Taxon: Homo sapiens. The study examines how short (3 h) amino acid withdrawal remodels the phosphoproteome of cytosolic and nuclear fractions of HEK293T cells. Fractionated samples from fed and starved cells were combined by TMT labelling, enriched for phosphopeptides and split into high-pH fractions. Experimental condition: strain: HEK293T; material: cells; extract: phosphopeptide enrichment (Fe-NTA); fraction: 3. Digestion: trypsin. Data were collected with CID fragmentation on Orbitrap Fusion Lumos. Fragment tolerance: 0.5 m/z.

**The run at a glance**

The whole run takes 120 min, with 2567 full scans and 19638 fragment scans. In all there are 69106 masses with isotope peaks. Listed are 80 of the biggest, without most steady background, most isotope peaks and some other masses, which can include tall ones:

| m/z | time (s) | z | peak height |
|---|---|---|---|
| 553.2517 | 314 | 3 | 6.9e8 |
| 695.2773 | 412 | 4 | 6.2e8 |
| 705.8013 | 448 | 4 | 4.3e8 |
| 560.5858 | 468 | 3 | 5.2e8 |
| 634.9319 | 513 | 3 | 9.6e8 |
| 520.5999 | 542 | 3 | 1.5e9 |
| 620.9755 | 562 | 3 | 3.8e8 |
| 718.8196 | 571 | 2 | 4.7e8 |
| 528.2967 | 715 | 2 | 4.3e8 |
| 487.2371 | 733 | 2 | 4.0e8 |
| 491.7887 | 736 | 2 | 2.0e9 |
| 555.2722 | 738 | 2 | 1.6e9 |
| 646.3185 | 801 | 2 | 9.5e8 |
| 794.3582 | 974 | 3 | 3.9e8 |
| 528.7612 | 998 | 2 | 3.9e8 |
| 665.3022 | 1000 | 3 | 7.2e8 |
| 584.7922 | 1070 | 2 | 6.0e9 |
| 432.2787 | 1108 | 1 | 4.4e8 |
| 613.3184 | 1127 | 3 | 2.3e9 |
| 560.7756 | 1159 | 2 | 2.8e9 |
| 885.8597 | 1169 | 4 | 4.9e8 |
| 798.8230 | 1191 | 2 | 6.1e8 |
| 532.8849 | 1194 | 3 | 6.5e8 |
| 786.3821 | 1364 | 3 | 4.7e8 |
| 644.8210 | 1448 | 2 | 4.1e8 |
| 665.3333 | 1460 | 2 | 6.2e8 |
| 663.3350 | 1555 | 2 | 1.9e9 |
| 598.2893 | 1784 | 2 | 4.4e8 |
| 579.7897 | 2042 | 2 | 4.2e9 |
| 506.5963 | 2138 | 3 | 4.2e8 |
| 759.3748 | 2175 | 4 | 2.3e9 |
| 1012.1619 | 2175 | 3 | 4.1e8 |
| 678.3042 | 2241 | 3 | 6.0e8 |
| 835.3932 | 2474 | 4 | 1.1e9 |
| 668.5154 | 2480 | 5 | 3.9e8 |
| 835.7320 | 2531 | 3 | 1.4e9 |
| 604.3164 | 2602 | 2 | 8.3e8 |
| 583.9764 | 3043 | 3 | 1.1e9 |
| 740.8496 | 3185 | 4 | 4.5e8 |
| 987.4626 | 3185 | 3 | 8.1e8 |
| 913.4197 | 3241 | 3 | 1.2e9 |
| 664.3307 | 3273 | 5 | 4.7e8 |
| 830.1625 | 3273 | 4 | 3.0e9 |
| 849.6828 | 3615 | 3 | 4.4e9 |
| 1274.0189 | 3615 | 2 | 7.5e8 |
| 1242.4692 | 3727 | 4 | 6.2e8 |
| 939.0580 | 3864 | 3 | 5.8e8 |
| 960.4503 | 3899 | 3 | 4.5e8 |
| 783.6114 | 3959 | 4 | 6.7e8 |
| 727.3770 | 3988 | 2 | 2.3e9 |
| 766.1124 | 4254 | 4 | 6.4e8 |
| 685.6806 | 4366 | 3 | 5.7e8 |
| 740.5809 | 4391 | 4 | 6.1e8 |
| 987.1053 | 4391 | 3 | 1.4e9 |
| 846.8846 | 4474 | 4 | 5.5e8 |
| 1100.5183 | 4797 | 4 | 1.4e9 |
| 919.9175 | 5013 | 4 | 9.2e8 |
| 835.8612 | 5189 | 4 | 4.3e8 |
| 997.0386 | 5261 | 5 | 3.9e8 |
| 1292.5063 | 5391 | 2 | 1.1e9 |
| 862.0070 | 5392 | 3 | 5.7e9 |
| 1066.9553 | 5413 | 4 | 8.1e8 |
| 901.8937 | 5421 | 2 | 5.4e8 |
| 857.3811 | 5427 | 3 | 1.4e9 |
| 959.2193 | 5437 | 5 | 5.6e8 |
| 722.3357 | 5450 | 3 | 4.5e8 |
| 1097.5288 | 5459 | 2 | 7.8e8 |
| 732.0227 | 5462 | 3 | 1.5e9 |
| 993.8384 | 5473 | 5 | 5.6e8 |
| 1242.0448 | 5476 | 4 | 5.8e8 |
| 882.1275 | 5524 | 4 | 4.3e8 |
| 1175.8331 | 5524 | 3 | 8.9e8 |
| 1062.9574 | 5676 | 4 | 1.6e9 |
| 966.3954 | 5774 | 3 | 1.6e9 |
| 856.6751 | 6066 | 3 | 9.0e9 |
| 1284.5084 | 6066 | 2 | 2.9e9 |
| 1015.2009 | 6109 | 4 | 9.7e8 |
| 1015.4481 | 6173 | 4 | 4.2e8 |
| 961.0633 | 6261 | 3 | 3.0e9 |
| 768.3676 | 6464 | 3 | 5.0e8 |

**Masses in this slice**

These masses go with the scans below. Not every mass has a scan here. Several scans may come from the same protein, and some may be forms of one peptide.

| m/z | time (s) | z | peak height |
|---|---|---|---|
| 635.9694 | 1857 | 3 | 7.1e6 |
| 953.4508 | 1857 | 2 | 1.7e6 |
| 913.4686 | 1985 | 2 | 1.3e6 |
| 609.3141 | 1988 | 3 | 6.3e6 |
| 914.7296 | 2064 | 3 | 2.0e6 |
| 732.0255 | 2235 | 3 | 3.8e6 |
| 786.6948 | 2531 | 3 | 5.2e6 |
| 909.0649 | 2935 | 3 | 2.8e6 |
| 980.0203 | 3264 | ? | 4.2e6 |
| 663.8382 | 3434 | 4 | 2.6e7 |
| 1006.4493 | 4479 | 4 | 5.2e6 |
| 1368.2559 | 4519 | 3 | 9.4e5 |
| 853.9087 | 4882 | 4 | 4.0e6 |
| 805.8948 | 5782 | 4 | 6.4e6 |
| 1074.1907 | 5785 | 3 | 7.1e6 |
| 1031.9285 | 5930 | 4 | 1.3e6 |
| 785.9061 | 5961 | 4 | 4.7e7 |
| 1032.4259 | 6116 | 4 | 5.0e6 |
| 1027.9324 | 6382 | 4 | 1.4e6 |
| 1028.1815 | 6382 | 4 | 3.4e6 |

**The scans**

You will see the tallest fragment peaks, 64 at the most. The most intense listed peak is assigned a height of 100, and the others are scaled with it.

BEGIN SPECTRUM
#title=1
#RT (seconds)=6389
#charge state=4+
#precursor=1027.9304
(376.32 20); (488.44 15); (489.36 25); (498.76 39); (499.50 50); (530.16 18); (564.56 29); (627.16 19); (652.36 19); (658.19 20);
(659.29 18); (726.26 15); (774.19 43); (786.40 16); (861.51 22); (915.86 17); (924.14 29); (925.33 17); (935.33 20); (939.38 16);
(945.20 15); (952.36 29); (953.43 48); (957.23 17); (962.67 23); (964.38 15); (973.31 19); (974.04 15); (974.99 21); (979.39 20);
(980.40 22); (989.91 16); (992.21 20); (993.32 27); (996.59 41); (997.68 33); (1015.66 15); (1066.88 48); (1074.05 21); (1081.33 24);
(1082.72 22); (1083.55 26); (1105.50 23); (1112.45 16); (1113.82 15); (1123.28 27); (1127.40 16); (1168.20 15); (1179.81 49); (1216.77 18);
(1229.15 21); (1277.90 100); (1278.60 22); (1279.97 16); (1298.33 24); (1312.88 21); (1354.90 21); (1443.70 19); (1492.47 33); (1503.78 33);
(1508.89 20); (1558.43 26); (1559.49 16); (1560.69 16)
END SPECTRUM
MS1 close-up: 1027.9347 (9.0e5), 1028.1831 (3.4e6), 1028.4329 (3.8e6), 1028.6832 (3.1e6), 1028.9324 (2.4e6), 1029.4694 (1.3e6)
Shortlist:
* (tmt)-DNPAFSMLNDS(ph)DDDVIYGS(ph)DYEEMPLQNGQAIR (0.40)
* (tmt)-DNPAFSMLNDS(ph)DDDVIYGSDY(ph)EEMPLQNGQAIR (0.15)
* (tmt)-DNPAFSMLNDSDDDVIYGS(ph)DY(ph)EEMPLQNGQAIR (0.10)
* (tmt)-DNPAFSMLNDS(ph)DDDVIY(ph)GSDYEEMPLQNGQAIR (0.05)
* none of these (0.30)
Annotated peaks under the best match:
mz,ion
774.19,b_5
996.59,y_9
498.76,y_9(2+)
997.68,y_9+i
564.56,y_10(2+)
1105.50,b_8
1082.72,y_18(2+)
861.51,b_6
658.19,y_6
627.16,b_4
915.86,y_15(2+)
1127.40,y_10
786.40,y_7

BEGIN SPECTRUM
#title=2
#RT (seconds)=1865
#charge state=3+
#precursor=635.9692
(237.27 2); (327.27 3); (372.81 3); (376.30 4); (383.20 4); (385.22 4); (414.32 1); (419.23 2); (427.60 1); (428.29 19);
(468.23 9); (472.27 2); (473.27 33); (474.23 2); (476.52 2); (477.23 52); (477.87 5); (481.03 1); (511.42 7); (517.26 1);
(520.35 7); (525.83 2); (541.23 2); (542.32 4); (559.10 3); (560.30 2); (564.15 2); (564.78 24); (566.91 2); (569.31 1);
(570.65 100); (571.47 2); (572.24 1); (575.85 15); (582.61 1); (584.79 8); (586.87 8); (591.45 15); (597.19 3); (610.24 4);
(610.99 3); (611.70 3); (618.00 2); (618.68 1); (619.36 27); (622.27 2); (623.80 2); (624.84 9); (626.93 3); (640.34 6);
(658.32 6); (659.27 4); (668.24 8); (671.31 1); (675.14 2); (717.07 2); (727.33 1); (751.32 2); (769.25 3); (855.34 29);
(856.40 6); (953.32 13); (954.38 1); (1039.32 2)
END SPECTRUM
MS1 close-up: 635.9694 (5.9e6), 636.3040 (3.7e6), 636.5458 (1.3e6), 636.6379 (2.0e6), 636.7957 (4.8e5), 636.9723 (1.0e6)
Shortlist:
* (tmt)-VETVS(ph)QPSES(ph)PK(tmt) (0.95)
Annotated peaks:
mz,ion
477.23,y_6(2+) or b_6(2+)
473.27,y_2
855.34,b_6-H3PO4 or y_6-H3PO4
428.29,b_6-H3PO4(2+) or y_6-H3PO4(2+)
575.85,y_8-H3PO4(2+)
953.32,y_6 or b_6
624.84,y_8(2+) or b_9-H2O(2+)
468.23,b_6-H2O(2+) or y_6-H2O(2+)
668.24,b_10-H3PO4(2+)
584.79,b_9-H3PO4(2+)
520.35,b_8-H3PO4(2+)
658.32,b_4
542.32,y_3-H3PO4
376.30,y_1
385.22,y_4(2+)
559.10,b_3
769.25,y_4
474.23,y_2+i
622.27,y_3-H2O

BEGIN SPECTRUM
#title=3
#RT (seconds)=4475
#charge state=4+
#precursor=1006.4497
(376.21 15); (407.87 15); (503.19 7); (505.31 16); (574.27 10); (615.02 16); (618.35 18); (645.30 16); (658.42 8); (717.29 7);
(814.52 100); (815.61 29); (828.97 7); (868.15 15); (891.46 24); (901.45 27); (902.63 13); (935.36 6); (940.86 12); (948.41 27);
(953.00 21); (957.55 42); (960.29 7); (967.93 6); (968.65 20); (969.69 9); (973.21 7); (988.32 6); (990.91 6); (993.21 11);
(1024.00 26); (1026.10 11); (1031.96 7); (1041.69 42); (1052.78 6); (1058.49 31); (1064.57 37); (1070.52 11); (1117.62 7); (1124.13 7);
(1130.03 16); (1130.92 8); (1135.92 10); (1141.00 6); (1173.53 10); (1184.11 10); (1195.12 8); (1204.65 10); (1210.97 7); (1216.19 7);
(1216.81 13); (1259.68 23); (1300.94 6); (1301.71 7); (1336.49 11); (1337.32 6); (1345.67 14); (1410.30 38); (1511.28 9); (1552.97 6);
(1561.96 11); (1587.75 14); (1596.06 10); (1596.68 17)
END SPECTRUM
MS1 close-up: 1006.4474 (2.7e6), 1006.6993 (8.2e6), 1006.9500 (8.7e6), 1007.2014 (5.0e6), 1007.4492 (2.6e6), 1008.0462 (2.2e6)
Shortlist:
* (tmt)-SSVAAPEK(tmt)SS(ph)S(ph)NDS(ph)VDEETAESDTSPVLEK(tmt) (0.40)
* (tmt)-SSVAAPEK(tmt)S(ph)S(ph)S(ph)NDSVDEETAESDTSPVLEK(tmt) (0.15)
* (tmt)-SSVAAPEK(tmt)S(ph)S(ph)SNDS(ph)VDEETAESDTSPVLEK(tmt) (0.10)
* (tmt)-SSVAAPEK(tmt)S(ph)SS(ph)NDS(ph)VDEETAESDTSPVLEK(tmt) (0.10)
* none of these (0.25)
Annotated peaks under the best match:
mz,ion
814.52,y_5
1410.30,b_21(2+)
815.61,y_5+i
901.45,y_6
1024.00,b_15-H3PO4(2+) or y_17-H3PO4(2+)
1259.68,b_18(2+)
618.35,y_3
645.30,b_5
615.02,b_8(2+)
505.31,y_2
376.21,y_1
407.87,y_5(2+)
1345.67,b_20(2+) or y_21-H2O(2+)
902.63,y_6+i
1336.49,b_20-H2O(2+)
1561.96,b_24(2+)
1204.65,y_9
1596.06,b_25-H2O(2+)
574.27,b_4
1511.28,b_23(2+)
658.42,b_9(2+)
1195.12,b_17(2+)
717.29,y_4
1117.62,y_8
1210.97,b_18-H3PO4(2+)
503.19,b_3
1300.94,b_19-H2O(2+)

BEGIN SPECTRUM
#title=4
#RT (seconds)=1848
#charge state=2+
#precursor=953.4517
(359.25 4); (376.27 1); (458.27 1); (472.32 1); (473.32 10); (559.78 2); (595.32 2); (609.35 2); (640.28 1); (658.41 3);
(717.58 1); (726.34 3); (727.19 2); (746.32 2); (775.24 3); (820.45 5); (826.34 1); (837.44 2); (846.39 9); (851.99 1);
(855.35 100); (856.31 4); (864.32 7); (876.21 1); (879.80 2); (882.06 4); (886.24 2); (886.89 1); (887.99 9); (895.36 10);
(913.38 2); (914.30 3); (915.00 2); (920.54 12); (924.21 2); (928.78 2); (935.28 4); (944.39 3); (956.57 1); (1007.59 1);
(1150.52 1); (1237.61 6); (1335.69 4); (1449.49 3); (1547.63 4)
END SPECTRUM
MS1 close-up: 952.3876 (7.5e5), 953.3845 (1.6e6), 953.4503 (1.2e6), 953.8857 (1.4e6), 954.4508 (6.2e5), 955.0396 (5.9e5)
Same neutral mass as scan 2, at another charge and at about the same time. A modification may sit on another residue here, which would move the fragments between the two sites. Recurring here: that scan's b_4, y_1 and y_2.
Shortlist:
* (tmt)-VETVSQPS(ph)ES(ph)PK(tmt) (0.60)
* (tmt)-VETVS(ph)QPSES(ph)PK(tmt) (0.35)
Annotated peaks under the best match:
mz,ion
855.35,b_6-H2O
473.32,y_2
1335.69,b_10-H3PO4
935.28,y_6-H3PO4
359.25,y_1-NH3
944.39,precursor-H2O(2+)
658.41,b_4
376.27,y_1
1150.52,y_8-H3PO4
458.27,b_2

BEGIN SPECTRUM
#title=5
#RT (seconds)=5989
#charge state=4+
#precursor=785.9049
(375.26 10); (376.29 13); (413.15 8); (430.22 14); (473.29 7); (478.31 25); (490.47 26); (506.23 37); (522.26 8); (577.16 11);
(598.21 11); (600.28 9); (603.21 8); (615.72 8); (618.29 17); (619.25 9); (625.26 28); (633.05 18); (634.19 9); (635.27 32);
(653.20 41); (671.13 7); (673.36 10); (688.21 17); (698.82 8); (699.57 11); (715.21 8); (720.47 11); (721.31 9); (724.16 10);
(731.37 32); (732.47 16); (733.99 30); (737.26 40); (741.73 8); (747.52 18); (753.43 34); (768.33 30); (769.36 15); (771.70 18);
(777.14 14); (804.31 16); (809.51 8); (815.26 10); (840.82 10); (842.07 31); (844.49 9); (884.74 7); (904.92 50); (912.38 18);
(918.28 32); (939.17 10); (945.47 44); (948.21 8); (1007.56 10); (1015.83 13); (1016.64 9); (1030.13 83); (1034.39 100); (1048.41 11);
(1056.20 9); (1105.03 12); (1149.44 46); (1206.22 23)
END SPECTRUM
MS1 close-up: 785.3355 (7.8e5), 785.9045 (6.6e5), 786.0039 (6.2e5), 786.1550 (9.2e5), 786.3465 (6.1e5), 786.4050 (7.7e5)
Shortlist:
* (tmt)-TEELIES(ph)PK(tmt)LESSEGEIIQTVDR (0.80)
* none of these (0.20)
Annotated peaks:
mz,ion
904.92,b_11(2+)
1149.44,b_16(2+)
731.37,y_6
618.29,y_5
732.47,y_6+i
1015.83,y_16(2+)
939.17,b_12-H2O(2+)
815.26,b_5
844.49,y_7
600.28,y_5-H2O
619.25,y_5+i
1056.20,b_14(2+)
948.21,b_12(2+)
473.29,y_4-NH3

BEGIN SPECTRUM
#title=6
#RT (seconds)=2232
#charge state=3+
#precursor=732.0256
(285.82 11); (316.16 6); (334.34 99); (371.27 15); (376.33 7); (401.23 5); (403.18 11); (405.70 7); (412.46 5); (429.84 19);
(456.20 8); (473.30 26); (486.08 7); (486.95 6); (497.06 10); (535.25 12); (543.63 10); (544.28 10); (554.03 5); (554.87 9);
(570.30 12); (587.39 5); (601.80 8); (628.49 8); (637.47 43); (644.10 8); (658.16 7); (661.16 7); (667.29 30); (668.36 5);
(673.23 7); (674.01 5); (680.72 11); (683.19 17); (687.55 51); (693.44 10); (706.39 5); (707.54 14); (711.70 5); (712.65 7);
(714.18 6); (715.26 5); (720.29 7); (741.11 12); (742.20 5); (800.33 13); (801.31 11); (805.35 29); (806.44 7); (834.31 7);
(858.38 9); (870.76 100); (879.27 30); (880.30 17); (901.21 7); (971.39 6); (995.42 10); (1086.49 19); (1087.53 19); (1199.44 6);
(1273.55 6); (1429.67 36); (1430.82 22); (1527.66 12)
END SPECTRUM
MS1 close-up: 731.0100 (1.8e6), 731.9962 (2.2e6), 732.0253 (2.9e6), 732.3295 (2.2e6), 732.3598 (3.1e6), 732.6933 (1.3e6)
Shortlist:
* (tmt)-EVAEAATGEDASS(ph)PPPK(tmt) (0.95)
Annotated peaks:
mz,ion
334.34,y_4(2+)
637.47,b_11(2+)
1429.67,b_13-H3PO4
667.29,y_4
473.30,y_2
1430.82,b_13-H3PO4+i
800.33,b_6
1527.66,b_13
570.30,y_3
535.25,b_9-H2O(2+)
680.72,b_12(2+)
285.82,y_3(2+)
544.28,b_9(2+)
456.20,y_2-NH3
628.49,b_11-H2O(2+)
601.80,b_10(2+)
376.33,y_1
720.29,y_13-H3PO4(2+)
834.31,y_5
1273.55,b_11
412.46,y_6-H3PO4(2+)
668.36,y_4+i

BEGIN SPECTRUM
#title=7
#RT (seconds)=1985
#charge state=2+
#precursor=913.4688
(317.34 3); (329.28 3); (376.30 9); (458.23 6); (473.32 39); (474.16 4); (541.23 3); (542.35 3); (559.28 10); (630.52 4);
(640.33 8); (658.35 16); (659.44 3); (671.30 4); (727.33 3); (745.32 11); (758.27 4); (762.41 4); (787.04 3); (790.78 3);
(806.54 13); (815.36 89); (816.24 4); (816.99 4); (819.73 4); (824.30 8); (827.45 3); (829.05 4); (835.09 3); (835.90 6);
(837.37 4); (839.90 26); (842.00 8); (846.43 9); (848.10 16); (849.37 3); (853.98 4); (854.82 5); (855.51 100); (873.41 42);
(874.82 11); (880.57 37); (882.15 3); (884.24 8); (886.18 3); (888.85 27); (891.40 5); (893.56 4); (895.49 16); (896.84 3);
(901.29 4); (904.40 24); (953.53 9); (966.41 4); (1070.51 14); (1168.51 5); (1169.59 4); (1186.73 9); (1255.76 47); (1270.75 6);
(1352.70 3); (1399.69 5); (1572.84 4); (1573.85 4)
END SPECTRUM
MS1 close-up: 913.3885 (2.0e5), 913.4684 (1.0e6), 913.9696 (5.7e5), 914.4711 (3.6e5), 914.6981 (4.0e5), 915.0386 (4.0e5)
Against scan 2, this peptide measures about 79.96 Da lighter. Recurring here: that scan's b_3, b_4, y_1 and y_2.
Shortlist:
* (tmt)-VETVSQPSES(ph)PK(tmt) (0.99)
Annotated peaks:
mz,ion
855.51,y_6-H3PO4
1255.76,b_10-H3PO4
873.41,b_6
473.32,y_2
904.40,precursor-H2O(2+)
658.35,b_4
1070.51,y_8-H3PO4
745.32,b_5
559.28,b_3
1186.73,b_9
953.53,y_6 or b_7-NH3
376.30,y_1
1270.75,y_10-H3PO4
458.23,b_2
1399.69,y_11-H3PO4
671.30,y_4-H3PO4
630.52,a_4
474.16,y_2+i
758.27,y_5-H3PO4
542.35,y_3-H3PO4
329.28,b_1
659.44,b_4+i
1352.70,b_11-H3PO4
727.33,b_5-H2O

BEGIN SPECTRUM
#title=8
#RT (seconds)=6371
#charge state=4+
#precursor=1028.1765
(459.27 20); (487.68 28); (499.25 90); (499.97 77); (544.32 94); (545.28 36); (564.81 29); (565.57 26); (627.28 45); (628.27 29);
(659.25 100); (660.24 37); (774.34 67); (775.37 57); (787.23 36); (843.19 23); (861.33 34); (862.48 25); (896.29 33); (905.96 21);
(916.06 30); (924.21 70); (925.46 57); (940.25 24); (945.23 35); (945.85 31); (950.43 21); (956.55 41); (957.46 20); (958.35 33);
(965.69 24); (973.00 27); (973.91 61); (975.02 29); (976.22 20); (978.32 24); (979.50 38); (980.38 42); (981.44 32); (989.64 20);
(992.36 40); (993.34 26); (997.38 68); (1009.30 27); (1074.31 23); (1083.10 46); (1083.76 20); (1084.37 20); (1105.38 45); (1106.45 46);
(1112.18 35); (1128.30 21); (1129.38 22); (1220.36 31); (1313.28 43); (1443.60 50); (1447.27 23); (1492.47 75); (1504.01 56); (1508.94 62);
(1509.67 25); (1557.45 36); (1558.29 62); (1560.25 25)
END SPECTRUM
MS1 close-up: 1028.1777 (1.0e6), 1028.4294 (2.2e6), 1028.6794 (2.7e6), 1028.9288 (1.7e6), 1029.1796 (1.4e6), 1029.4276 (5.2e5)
Shortlist:
* (tmt)-DNPAFSMLNDS(ph)DDDVIY(ph)GSDYEEMPLQN(deam)GQAIR (0.85)
* none of these (0.15)
Annotated peaks:
mz,ion
659.25,y_6
544.32,y_5
499.25,y_9(2+)
997.38,y_9
774.34,b_5
1083.10,y_18(2+)
627.28,b_4
1105.38,b_8
992.36,b_7
979.50,y_9-H2O
660.24,y_6+i
787.23,y_7
545.28,y_5+i
1557.45,b_24(2+)
861.33,b_6
564.81,y_10(2+)
993.34,b_7+i
459.27,b_2

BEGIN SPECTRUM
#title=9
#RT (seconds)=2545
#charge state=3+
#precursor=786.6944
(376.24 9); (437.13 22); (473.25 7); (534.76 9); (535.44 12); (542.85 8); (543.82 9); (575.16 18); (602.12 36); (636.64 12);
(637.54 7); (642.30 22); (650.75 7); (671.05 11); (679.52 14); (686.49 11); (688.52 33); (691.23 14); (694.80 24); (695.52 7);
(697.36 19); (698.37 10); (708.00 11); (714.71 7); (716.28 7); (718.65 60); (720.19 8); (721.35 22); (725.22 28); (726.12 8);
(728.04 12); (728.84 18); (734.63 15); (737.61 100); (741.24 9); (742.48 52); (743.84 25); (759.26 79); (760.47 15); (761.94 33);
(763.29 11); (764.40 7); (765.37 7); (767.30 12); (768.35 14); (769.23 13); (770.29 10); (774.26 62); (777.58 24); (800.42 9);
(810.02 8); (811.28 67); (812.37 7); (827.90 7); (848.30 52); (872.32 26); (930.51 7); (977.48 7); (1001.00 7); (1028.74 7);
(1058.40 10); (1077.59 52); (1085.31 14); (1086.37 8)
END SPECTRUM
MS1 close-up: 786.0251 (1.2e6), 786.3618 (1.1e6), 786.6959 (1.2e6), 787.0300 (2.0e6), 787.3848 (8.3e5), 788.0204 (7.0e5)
Shortlist:
* (tmt)-SPPGENPS(ph)PQGELPSPESSR (0.90)
Annotated peaks:
mz,ion
759.26,y_7
811.28,b_6
774.26,y_14(2+)
872.32,y_8
743.84,b_12(2+)
694.80,b_12-H3PO4(2+)
642.30,y_12(2+)
697.36,b_5
575.16,y_5
679.52,b_11(2+)
698.37,b_5+i
1058.40,y_10
741.24,y_7-H2O
800.42,b_13(2+)
977.48,b_8-H3PO4
812.37,b_6+i
650.75,b_10(2+)

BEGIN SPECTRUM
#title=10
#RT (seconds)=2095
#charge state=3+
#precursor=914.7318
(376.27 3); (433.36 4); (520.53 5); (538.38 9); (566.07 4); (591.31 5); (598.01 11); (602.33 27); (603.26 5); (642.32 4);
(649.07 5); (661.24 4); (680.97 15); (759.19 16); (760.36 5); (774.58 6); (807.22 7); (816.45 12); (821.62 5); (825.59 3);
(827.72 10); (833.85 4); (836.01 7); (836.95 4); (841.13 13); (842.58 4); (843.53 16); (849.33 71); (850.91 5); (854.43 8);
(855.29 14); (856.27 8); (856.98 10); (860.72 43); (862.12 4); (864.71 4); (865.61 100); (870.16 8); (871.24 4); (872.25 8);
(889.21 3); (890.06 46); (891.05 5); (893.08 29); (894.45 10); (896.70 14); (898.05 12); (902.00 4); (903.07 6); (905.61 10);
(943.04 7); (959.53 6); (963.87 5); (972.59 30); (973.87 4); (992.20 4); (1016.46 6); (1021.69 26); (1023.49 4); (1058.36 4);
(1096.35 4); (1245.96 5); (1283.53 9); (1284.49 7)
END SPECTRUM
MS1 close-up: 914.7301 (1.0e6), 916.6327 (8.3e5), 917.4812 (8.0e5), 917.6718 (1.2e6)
Shortlist:
* (tmt)-M(ox)RS(ph)PPGENPS(ph)PQGELPSPESSR as its M+1 isotope (0.85)
* none of these (0.15)
Annotated peaks:
mz,ion
972.59,y_19-H3PO4(2+) or y_18(2+)
602.33,b_3-H3PO4
1021.69,y_19(2+)
759.19,y_7
680.97,b_10-H3PO4(2+)
855.29,y_8-NH3
894.45,b_5
1283.53,y_12
854.43,y_8-H2O
856.27,y_8-NH3+i
872.25,y_8
943.04,b_15-H3PO4(2+)
1284.49,y_12+i
760.36,y_7+i
603.26,b_3-H3PO4+i
1058.36,y_10
842.58,b_12(2+)
642.32,y_12(2+)

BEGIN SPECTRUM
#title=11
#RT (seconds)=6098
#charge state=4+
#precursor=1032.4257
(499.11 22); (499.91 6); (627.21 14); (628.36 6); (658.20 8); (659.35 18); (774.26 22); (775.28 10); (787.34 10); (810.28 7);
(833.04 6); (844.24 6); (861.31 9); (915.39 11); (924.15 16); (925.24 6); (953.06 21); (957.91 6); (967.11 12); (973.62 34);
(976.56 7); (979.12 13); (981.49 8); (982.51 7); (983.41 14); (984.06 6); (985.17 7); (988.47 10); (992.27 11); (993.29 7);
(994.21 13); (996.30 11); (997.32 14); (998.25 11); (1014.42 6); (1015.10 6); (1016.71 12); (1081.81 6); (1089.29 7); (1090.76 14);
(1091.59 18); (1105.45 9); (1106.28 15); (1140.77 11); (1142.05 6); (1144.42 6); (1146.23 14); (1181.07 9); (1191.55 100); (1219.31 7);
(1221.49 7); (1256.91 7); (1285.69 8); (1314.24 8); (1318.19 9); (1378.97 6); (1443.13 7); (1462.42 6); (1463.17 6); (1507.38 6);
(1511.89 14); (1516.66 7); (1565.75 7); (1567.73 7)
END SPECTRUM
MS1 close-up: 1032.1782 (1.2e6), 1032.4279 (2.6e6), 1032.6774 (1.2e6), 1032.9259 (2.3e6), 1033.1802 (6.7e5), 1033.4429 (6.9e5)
Shortlist:
* (tmt)-DNPAFSMLNDS(ph)DDDVIYGS(ph)DYEEM(ox)PLQN(deam)GQAIR as its M+1 isotope (0.70)
* (tmt)-DNPAFSMLNDS(ph)DDDVIYGS(ph)DYEEM(ox)PLQNGQ(deam)AIR as its M+1 isotope (0.05)
* none of these (0.25)
Annotated peaks under the best match:
mz,ion
1191.55,a_9
973.62,b_15(2+)
774.26,b_5
499.11,y_9(2+)
953.06,y_16(2+)
659.35,y_6
1090.76,y_18(2+) or b_18-H3PO4(2+)
997.32,y_9
627.21,b_4
1140.77,y_19(2+)
998.25,y_9+i
992.27,b_7
775.28,b_5+i
787.34,y_7
861.31,b_6
1105.45,b_8
993.29,b_7+i
1565.75,y_13
1567.73,y_26(2+)
1219.31,b_9
1081.81,y_18-H2O(2+)
844.24,b_6-NH3
1144.42,y_10
628.36,b_4+i

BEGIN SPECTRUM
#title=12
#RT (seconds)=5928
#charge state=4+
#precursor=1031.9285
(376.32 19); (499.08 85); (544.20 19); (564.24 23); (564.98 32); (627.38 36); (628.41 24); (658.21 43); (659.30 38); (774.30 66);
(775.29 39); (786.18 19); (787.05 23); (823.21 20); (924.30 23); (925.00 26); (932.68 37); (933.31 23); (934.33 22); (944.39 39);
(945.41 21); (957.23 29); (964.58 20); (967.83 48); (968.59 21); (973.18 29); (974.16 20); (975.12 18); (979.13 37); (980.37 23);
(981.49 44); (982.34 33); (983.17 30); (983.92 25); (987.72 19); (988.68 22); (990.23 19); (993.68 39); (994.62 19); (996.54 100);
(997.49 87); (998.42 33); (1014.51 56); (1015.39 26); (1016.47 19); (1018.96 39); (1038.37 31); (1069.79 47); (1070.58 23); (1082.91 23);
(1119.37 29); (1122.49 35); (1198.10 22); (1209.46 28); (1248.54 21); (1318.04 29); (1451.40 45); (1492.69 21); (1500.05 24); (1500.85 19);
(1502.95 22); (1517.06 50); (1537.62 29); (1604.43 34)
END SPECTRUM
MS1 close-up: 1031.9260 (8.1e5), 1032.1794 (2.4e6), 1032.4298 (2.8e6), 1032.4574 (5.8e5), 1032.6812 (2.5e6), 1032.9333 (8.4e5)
Shortlist:
* (tmt)-DNPAFS(ph)M(ox)LNDSDDDVIYGS(ph)DYEEMPLQNGQAIR (0.30)
* (tmt)-DNPAFSM(ox)LNDS(ph)DDDVIYGS(ph)DYEEMPLQNGQAIR (0.25)
* (tmt)-DNPAFS(ph)M(ox)LNDSDDDVIYGSDY(ph)EEMPLQNGQAIR (0.10)
* (tmt)-DNPAFSM(ox)LNDS(ph)DDDVIYGSDY(ph)EEMPLQNGQAIR (0.10)
* none of these (0.25)
Annotated peaks under the best match:
mz,ion
996.54,y_9
774.30,b_5
658.21,y_6
775.29,b_5+i
944.39,y_16(2+)
627.38,b_4
1038.37,b_16(2+)
1119.37,b_17(2+)
1500.05,b_23(2+)
564.24,y_10(2+)
1082.91,y_18(2+) or y_19-H3PO4(2+)
924.30,b_6-NH3
1198.10,y_21-H3PO4(2+)
786.18,y_7
544.20,y_5

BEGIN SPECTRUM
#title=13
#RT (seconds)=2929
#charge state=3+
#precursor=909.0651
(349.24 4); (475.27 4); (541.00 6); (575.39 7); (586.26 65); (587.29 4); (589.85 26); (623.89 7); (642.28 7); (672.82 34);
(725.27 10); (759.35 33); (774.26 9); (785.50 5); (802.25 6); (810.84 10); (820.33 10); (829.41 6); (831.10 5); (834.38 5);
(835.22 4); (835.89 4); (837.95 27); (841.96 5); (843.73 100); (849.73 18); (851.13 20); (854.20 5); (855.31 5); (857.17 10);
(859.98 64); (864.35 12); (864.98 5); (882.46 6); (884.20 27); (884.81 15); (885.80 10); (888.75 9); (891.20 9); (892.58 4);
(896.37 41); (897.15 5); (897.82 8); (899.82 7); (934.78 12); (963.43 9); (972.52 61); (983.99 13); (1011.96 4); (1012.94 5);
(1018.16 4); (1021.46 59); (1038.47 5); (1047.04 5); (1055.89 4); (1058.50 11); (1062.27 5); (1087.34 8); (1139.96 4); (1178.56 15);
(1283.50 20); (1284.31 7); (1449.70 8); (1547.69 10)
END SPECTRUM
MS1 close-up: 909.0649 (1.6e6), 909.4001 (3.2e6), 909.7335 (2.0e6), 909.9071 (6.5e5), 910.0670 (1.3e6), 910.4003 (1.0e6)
Against scan 9, this peptide measures about 367.11 Da heavier. Recurring here: scan 9's y_5, y_7, y_10, y_12(2+) and y_14(2+). Moved by the same mass, divided by the ion's charge: scan 9's b_6 to 1178.56 (b_8 here), b_10(2+) to 834.38 (b_12(2+) here).
Shortlist:
* (tmt)-MRS(ph)PPGENPS(ph)PQGELPSPESSR (0.99)
Annotated peaks:
mz,ion
586.26,b_3-H3PO4
972.52,y_19-H3PO4(2+)
1021.46,y_19(2+)
896.37,y_16(2+)
672.82,b_10-H3PO4(2+)
759.35,y_7
1283.50,y_12
1178.56,b_8
934.78,b_15-H3PO4(2+)
1058.50,y_10
1547.69,y_14
774.26,y_14(2+)
1449.70,y_14-H3PO4
575.39,y_5
1284.31,y_12+i
642.28,y_12(2+)
541.00,b_8-H3PO4(2+)
834.38,b_12(2+)
785.50,b_12-H3PO4(2+)
587.29,b_3-H3PO4+i
1055.89,y_20-H3PO4(2+)
1139.96,b_19-H3PO4(2+)
349.24,y_3

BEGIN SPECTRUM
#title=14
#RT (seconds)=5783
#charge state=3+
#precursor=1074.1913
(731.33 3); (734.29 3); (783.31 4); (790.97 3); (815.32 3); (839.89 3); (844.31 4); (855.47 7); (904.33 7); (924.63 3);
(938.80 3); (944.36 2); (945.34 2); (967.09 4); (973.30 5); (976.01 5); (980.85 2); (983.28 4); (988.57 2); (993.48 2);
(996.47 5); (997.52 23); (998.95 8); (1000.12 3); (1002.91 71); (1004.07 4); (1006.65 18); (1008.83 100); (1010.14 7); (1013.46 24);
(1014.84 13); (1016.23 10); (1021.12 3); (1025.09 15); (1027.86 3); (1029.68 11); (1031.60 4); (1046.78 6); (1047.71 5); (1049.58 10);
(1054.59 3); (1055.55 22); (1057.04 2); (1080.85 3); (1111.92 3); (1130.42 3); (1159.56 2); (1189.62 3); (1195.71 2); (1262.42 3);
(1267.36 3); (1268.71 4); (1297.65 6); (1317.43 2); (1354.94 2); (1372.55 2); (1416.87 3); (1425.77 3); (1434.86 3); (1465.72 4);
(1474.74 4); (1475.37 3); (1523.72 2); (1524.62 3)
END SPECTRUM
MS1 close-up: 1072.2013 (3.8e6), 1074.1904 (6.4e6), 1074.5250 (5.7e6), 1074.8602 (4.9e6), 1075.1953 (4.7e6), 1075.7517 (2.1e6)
Shortlist:
* (tmt)-TEELIES(ph)PK(tmt)LES(ph)SEGEIIQTVDR (0.55)
* (tmt)-TEELIES(ph)PK(tmt)LESS(ph)EGEIIQTVDR (0.40)
Annotated peaks under the best match:
mz,ion
1013.46,b_7-H3PO4 or y_9-NH3
1055.55,y_16(2+)
1006.65,y_16-H3PO4(2+)
855.47,b_11-H3PO4(2+)
1031.60,b_13(2+)
1474.74,b_22-H3PO4(2+)
815.32,b_5
731.33,y_6
790.97,b_10-H3PO4(2+)
1159.56,y_10

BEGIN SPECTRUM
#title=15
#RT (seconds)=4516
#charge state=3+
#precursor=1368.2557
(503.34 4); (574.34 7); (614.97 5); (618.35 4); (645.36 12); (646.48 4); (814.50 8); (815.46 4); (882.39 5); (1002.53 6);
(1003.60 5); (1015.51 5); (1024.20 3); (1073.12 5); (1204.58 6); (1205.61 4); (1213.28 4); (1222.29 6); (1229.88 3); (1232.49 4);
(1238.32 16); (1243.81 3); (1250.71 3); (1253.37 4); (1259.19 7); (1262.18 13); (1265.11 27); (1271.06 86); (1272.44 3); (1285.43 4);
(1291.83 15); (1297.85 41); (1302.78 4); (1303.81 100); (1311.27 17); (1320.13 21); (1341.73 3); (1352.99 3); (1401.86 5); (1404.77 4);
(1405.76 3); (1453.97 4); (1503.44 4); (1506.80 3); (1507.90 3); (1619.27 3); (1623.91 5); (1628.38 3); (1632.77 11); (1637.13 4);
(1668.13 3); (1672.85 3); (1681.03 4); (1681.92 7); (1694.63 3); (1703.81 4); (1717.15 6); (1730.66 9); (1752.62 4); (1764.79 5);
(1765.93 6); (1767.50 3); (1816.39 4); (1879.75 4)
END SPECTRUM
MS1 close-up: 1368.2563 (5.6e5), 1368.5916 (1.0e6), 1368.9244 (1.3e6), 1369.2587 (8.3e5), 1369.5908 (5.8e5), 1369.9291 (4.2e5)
Shortlist:
* (tmt)-SSVAAPEK(tmt)S(ph)S(ph)SNDS(ph)VDEET(ph)AESDTSPVLEK(tmt) (0.15)
* (tmt)-SSVAAPEK(tmt)SS(ph)S(ph)NDS(ph)VDEET(ph)AESDTSPVLEK(tmt) (0.15)
* (tmt)-SSVAAPEK(tmt)S(ph)S(ph)S(ph)NDS(ph)VDEETAESDTSPVLEK(tmt) (0.15)
* (tmt)-SSVAAPEK(tmt)S(ph)SS(ph)NDS(ph)VDEET(ph)AESDTSPVLEK(tmt) (0.10)
* none of these (0.45)
Annotated peaks under the best match:
mz,ion
1271.06,y_20(2+)
1297.85,b_9-H3PO4
1262.18,y_20-H2O(2+)
645.36,b_5
814.50,y_5
574.34,b_4
1204.58,y_9
1002.53,y_7
614.97,b_8(2+)
1073.12,b_15(2+)
882.39,b_12(2+)
1205.61,y_9+i
646.48,b_5+i
1404.77,y_11
815.46,y_5+i
503.34,b_3
618.35,y_3
1694.63,b_27-H3PO4(2+)
1024.20,b_15-H3PO4(2+)
1405.76,y_11+i

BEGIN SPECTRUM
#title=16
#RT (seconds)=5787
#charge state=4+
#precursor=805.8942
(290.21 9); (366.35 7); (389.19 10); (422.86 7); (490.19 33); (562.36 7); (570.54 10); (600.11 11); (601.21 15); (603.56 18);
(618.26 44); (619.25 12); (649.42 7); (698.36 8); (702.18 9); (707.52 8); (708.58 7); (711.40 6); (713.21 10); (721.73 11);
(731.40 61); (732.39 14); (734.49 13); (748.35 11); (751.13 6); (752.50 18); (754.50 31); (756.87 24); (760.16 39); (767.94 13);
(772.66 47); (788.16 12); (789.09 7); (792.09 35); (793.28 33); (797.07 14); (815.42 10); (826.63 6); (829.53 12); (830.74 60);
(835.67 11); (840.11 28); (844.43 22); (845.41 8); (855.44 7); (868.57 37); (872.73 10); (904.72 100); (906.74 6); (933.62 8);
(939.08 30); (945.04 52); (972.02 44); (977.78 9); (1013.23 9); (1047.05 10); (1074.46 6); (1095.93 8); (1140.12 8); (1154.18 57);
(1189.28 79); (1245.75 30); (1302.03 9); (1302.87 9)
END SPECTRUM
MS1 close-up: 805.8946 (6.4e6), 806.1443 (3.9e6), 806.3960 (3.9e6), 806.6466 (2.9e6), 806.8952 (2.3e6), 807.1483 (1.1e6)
Shortlist:
* (tmt)-TEELIES(ph)PK(tmt)LES(ph)SEGEIIQTVDR (0.70)
* (tmt)-TEELIES(ph)PK(tmt)LESS(ph)EGEIIQTVDR (0.25)
Annotated peaks under the best match:
mz,ion
904.72,b_11(2+)
1189.28,b_16(2+)
731.40,y_6
618.26,y_5
490.19,y_4
1245.75,b_17(2+)
939.08,b_12-H3PO4(2+)
840.11,b_10(2+)
844.43,y_7
601.21,y_5-NH3
732.39,y_6+i
734.49,b_9-H3PO4(2+)
619.25,y_5+i
389.19,y_3
1047.05,b_14-H3PO4(2+) or y_16-NH3(2+)
815.42,b_5
290.21,y_2
1302.03,b_18(2+)
702.18,b_4
1140.12,b_16-H3PO4(2+)
1095.93,b_14(2+)
845.41,y_7+i
707.52,y_12(2+)
422.86,y_7(2+)
855.44,b_11-H3PO4(2+)
366.35,y_6(2+)
826.63,y_7-H2O

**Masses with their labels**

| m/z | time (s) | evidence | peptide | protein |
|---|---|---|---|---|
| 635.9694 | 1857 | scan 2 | (tmt)-VETVS(ph)QPSES(ph)PK(tmt) | SCAF11 |
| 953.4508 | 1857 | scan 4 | (tmt)-VETVSQPS(ph)ES(ph)PK(tmt) (site uncertain) | SCAF11 |
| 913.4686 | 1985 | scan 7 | (tmt)-VETVSQPSES(ph)PK(tmt) | SCAF11 |
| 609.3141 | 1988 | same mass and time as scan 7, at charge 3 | (tmt)-VETVSQPSES(ph)PK(tmt) | SCAF11 |
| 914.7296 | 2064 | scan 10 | (tmt)-M(ox)RS(ph)PPGENPS(ph)PQGELPSPESSR as its M+1 isotope | ZNF496 |
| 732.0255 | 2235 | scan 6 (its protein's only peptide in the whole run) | (tmt)-EVAEAATGEDASS(ph)PPPK(tmt) | VAT1 (rests on one peptide) |
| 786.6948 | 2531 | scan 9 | (tmt)-SPPGENPS(ph)PQGELPSPESSR | ZNF496 |
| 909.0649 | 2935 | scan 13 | (tmt)-MRS(ph)PPGENPS(ph)PQGELPSPESSR | ZNF496 |
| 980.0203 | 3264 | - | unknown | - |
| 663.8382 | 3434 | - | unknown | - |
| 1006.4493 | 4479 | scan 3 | (tmt)-SSVAAPEK(tmt)SS(ph)S(ph)NDS(ph)VDEETAESDTSPVLEK(tmt) (only a guess) | SCAF11, if the peptide is right |
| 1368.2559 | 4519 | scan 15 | (tmt)-SSVAAPEK(tmt)S(ph)S(ph)SNDS(ph)VDEET(ph)AESDTSPVLEK(tmt) (only a guess) | SCAF11, if the peptide is right |
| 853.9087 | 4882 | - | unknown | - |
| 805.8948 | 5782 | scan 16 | (tmt)-TEELIES(ph)PK(tmt)LES(ph)SEGEIIQTVDR (site uncertain) | SCAF11 |
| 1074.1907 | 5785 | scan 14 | (tmt)-TEELIES(ph)PK(tmt)LES(ph)SEGEIIQTVDR (site uncertain) | SCAF11 |
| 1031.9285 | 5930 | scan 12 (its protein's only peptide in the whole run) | (tmt)-DNPAFS(ph)M(ox)LNDSDDDVIYGS(ph)DYEEMPLQNGQAIR (only a guess) | TMEM181, if the peptide is right (rests on one peptide) |
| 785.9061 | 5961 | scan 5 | (tmt)-TEELIES(ph)PK(tmt)LESSEGEIIQTVDR (uncertain) | SCAF11, if the peptide is right |
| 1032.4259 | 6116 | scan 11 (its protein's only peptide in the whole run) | (tmt)-DNPAFSMLNDS(ph)DDDVIYGS(ph)DYEEM(ox)PLQN(deam)GQAIR as its M+1 isotope (uncertain) | TMEM181, if the peptide is right (rests on one peptide) |
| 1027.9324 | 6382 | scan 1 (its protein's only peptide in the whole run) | (tmt)-DNPAFSMLNDS(ph)DDDVIYGS(ph)DYEEMPLQNGQAIR (only a guess) | TMEM181, if the peptide is right (rests on one peptide) |
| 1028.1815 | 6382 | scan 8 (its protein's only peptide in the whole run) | (tmt)-DNPAFSMLNDS(ph)DDDVIY(ph)GSDYEEMPLQN(deam)GQAIR | TMEM181 (rests on one peptide) |

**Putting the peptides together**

- Scans 2, 4, 7, 14 and 16: 2 peptides of Protein SCAF11 (SCAF11, Q99590). These scans cover residues 602-624 and 767-778 of its 1463 residues. Scans 3, 5 and 15 may belong here too.
- Scans 9, 10 and 13: 2 peptides of Zinc finger protein 496 (ZNF496, Q96IT1). These scans cover residues 21-42 of its 587 residues.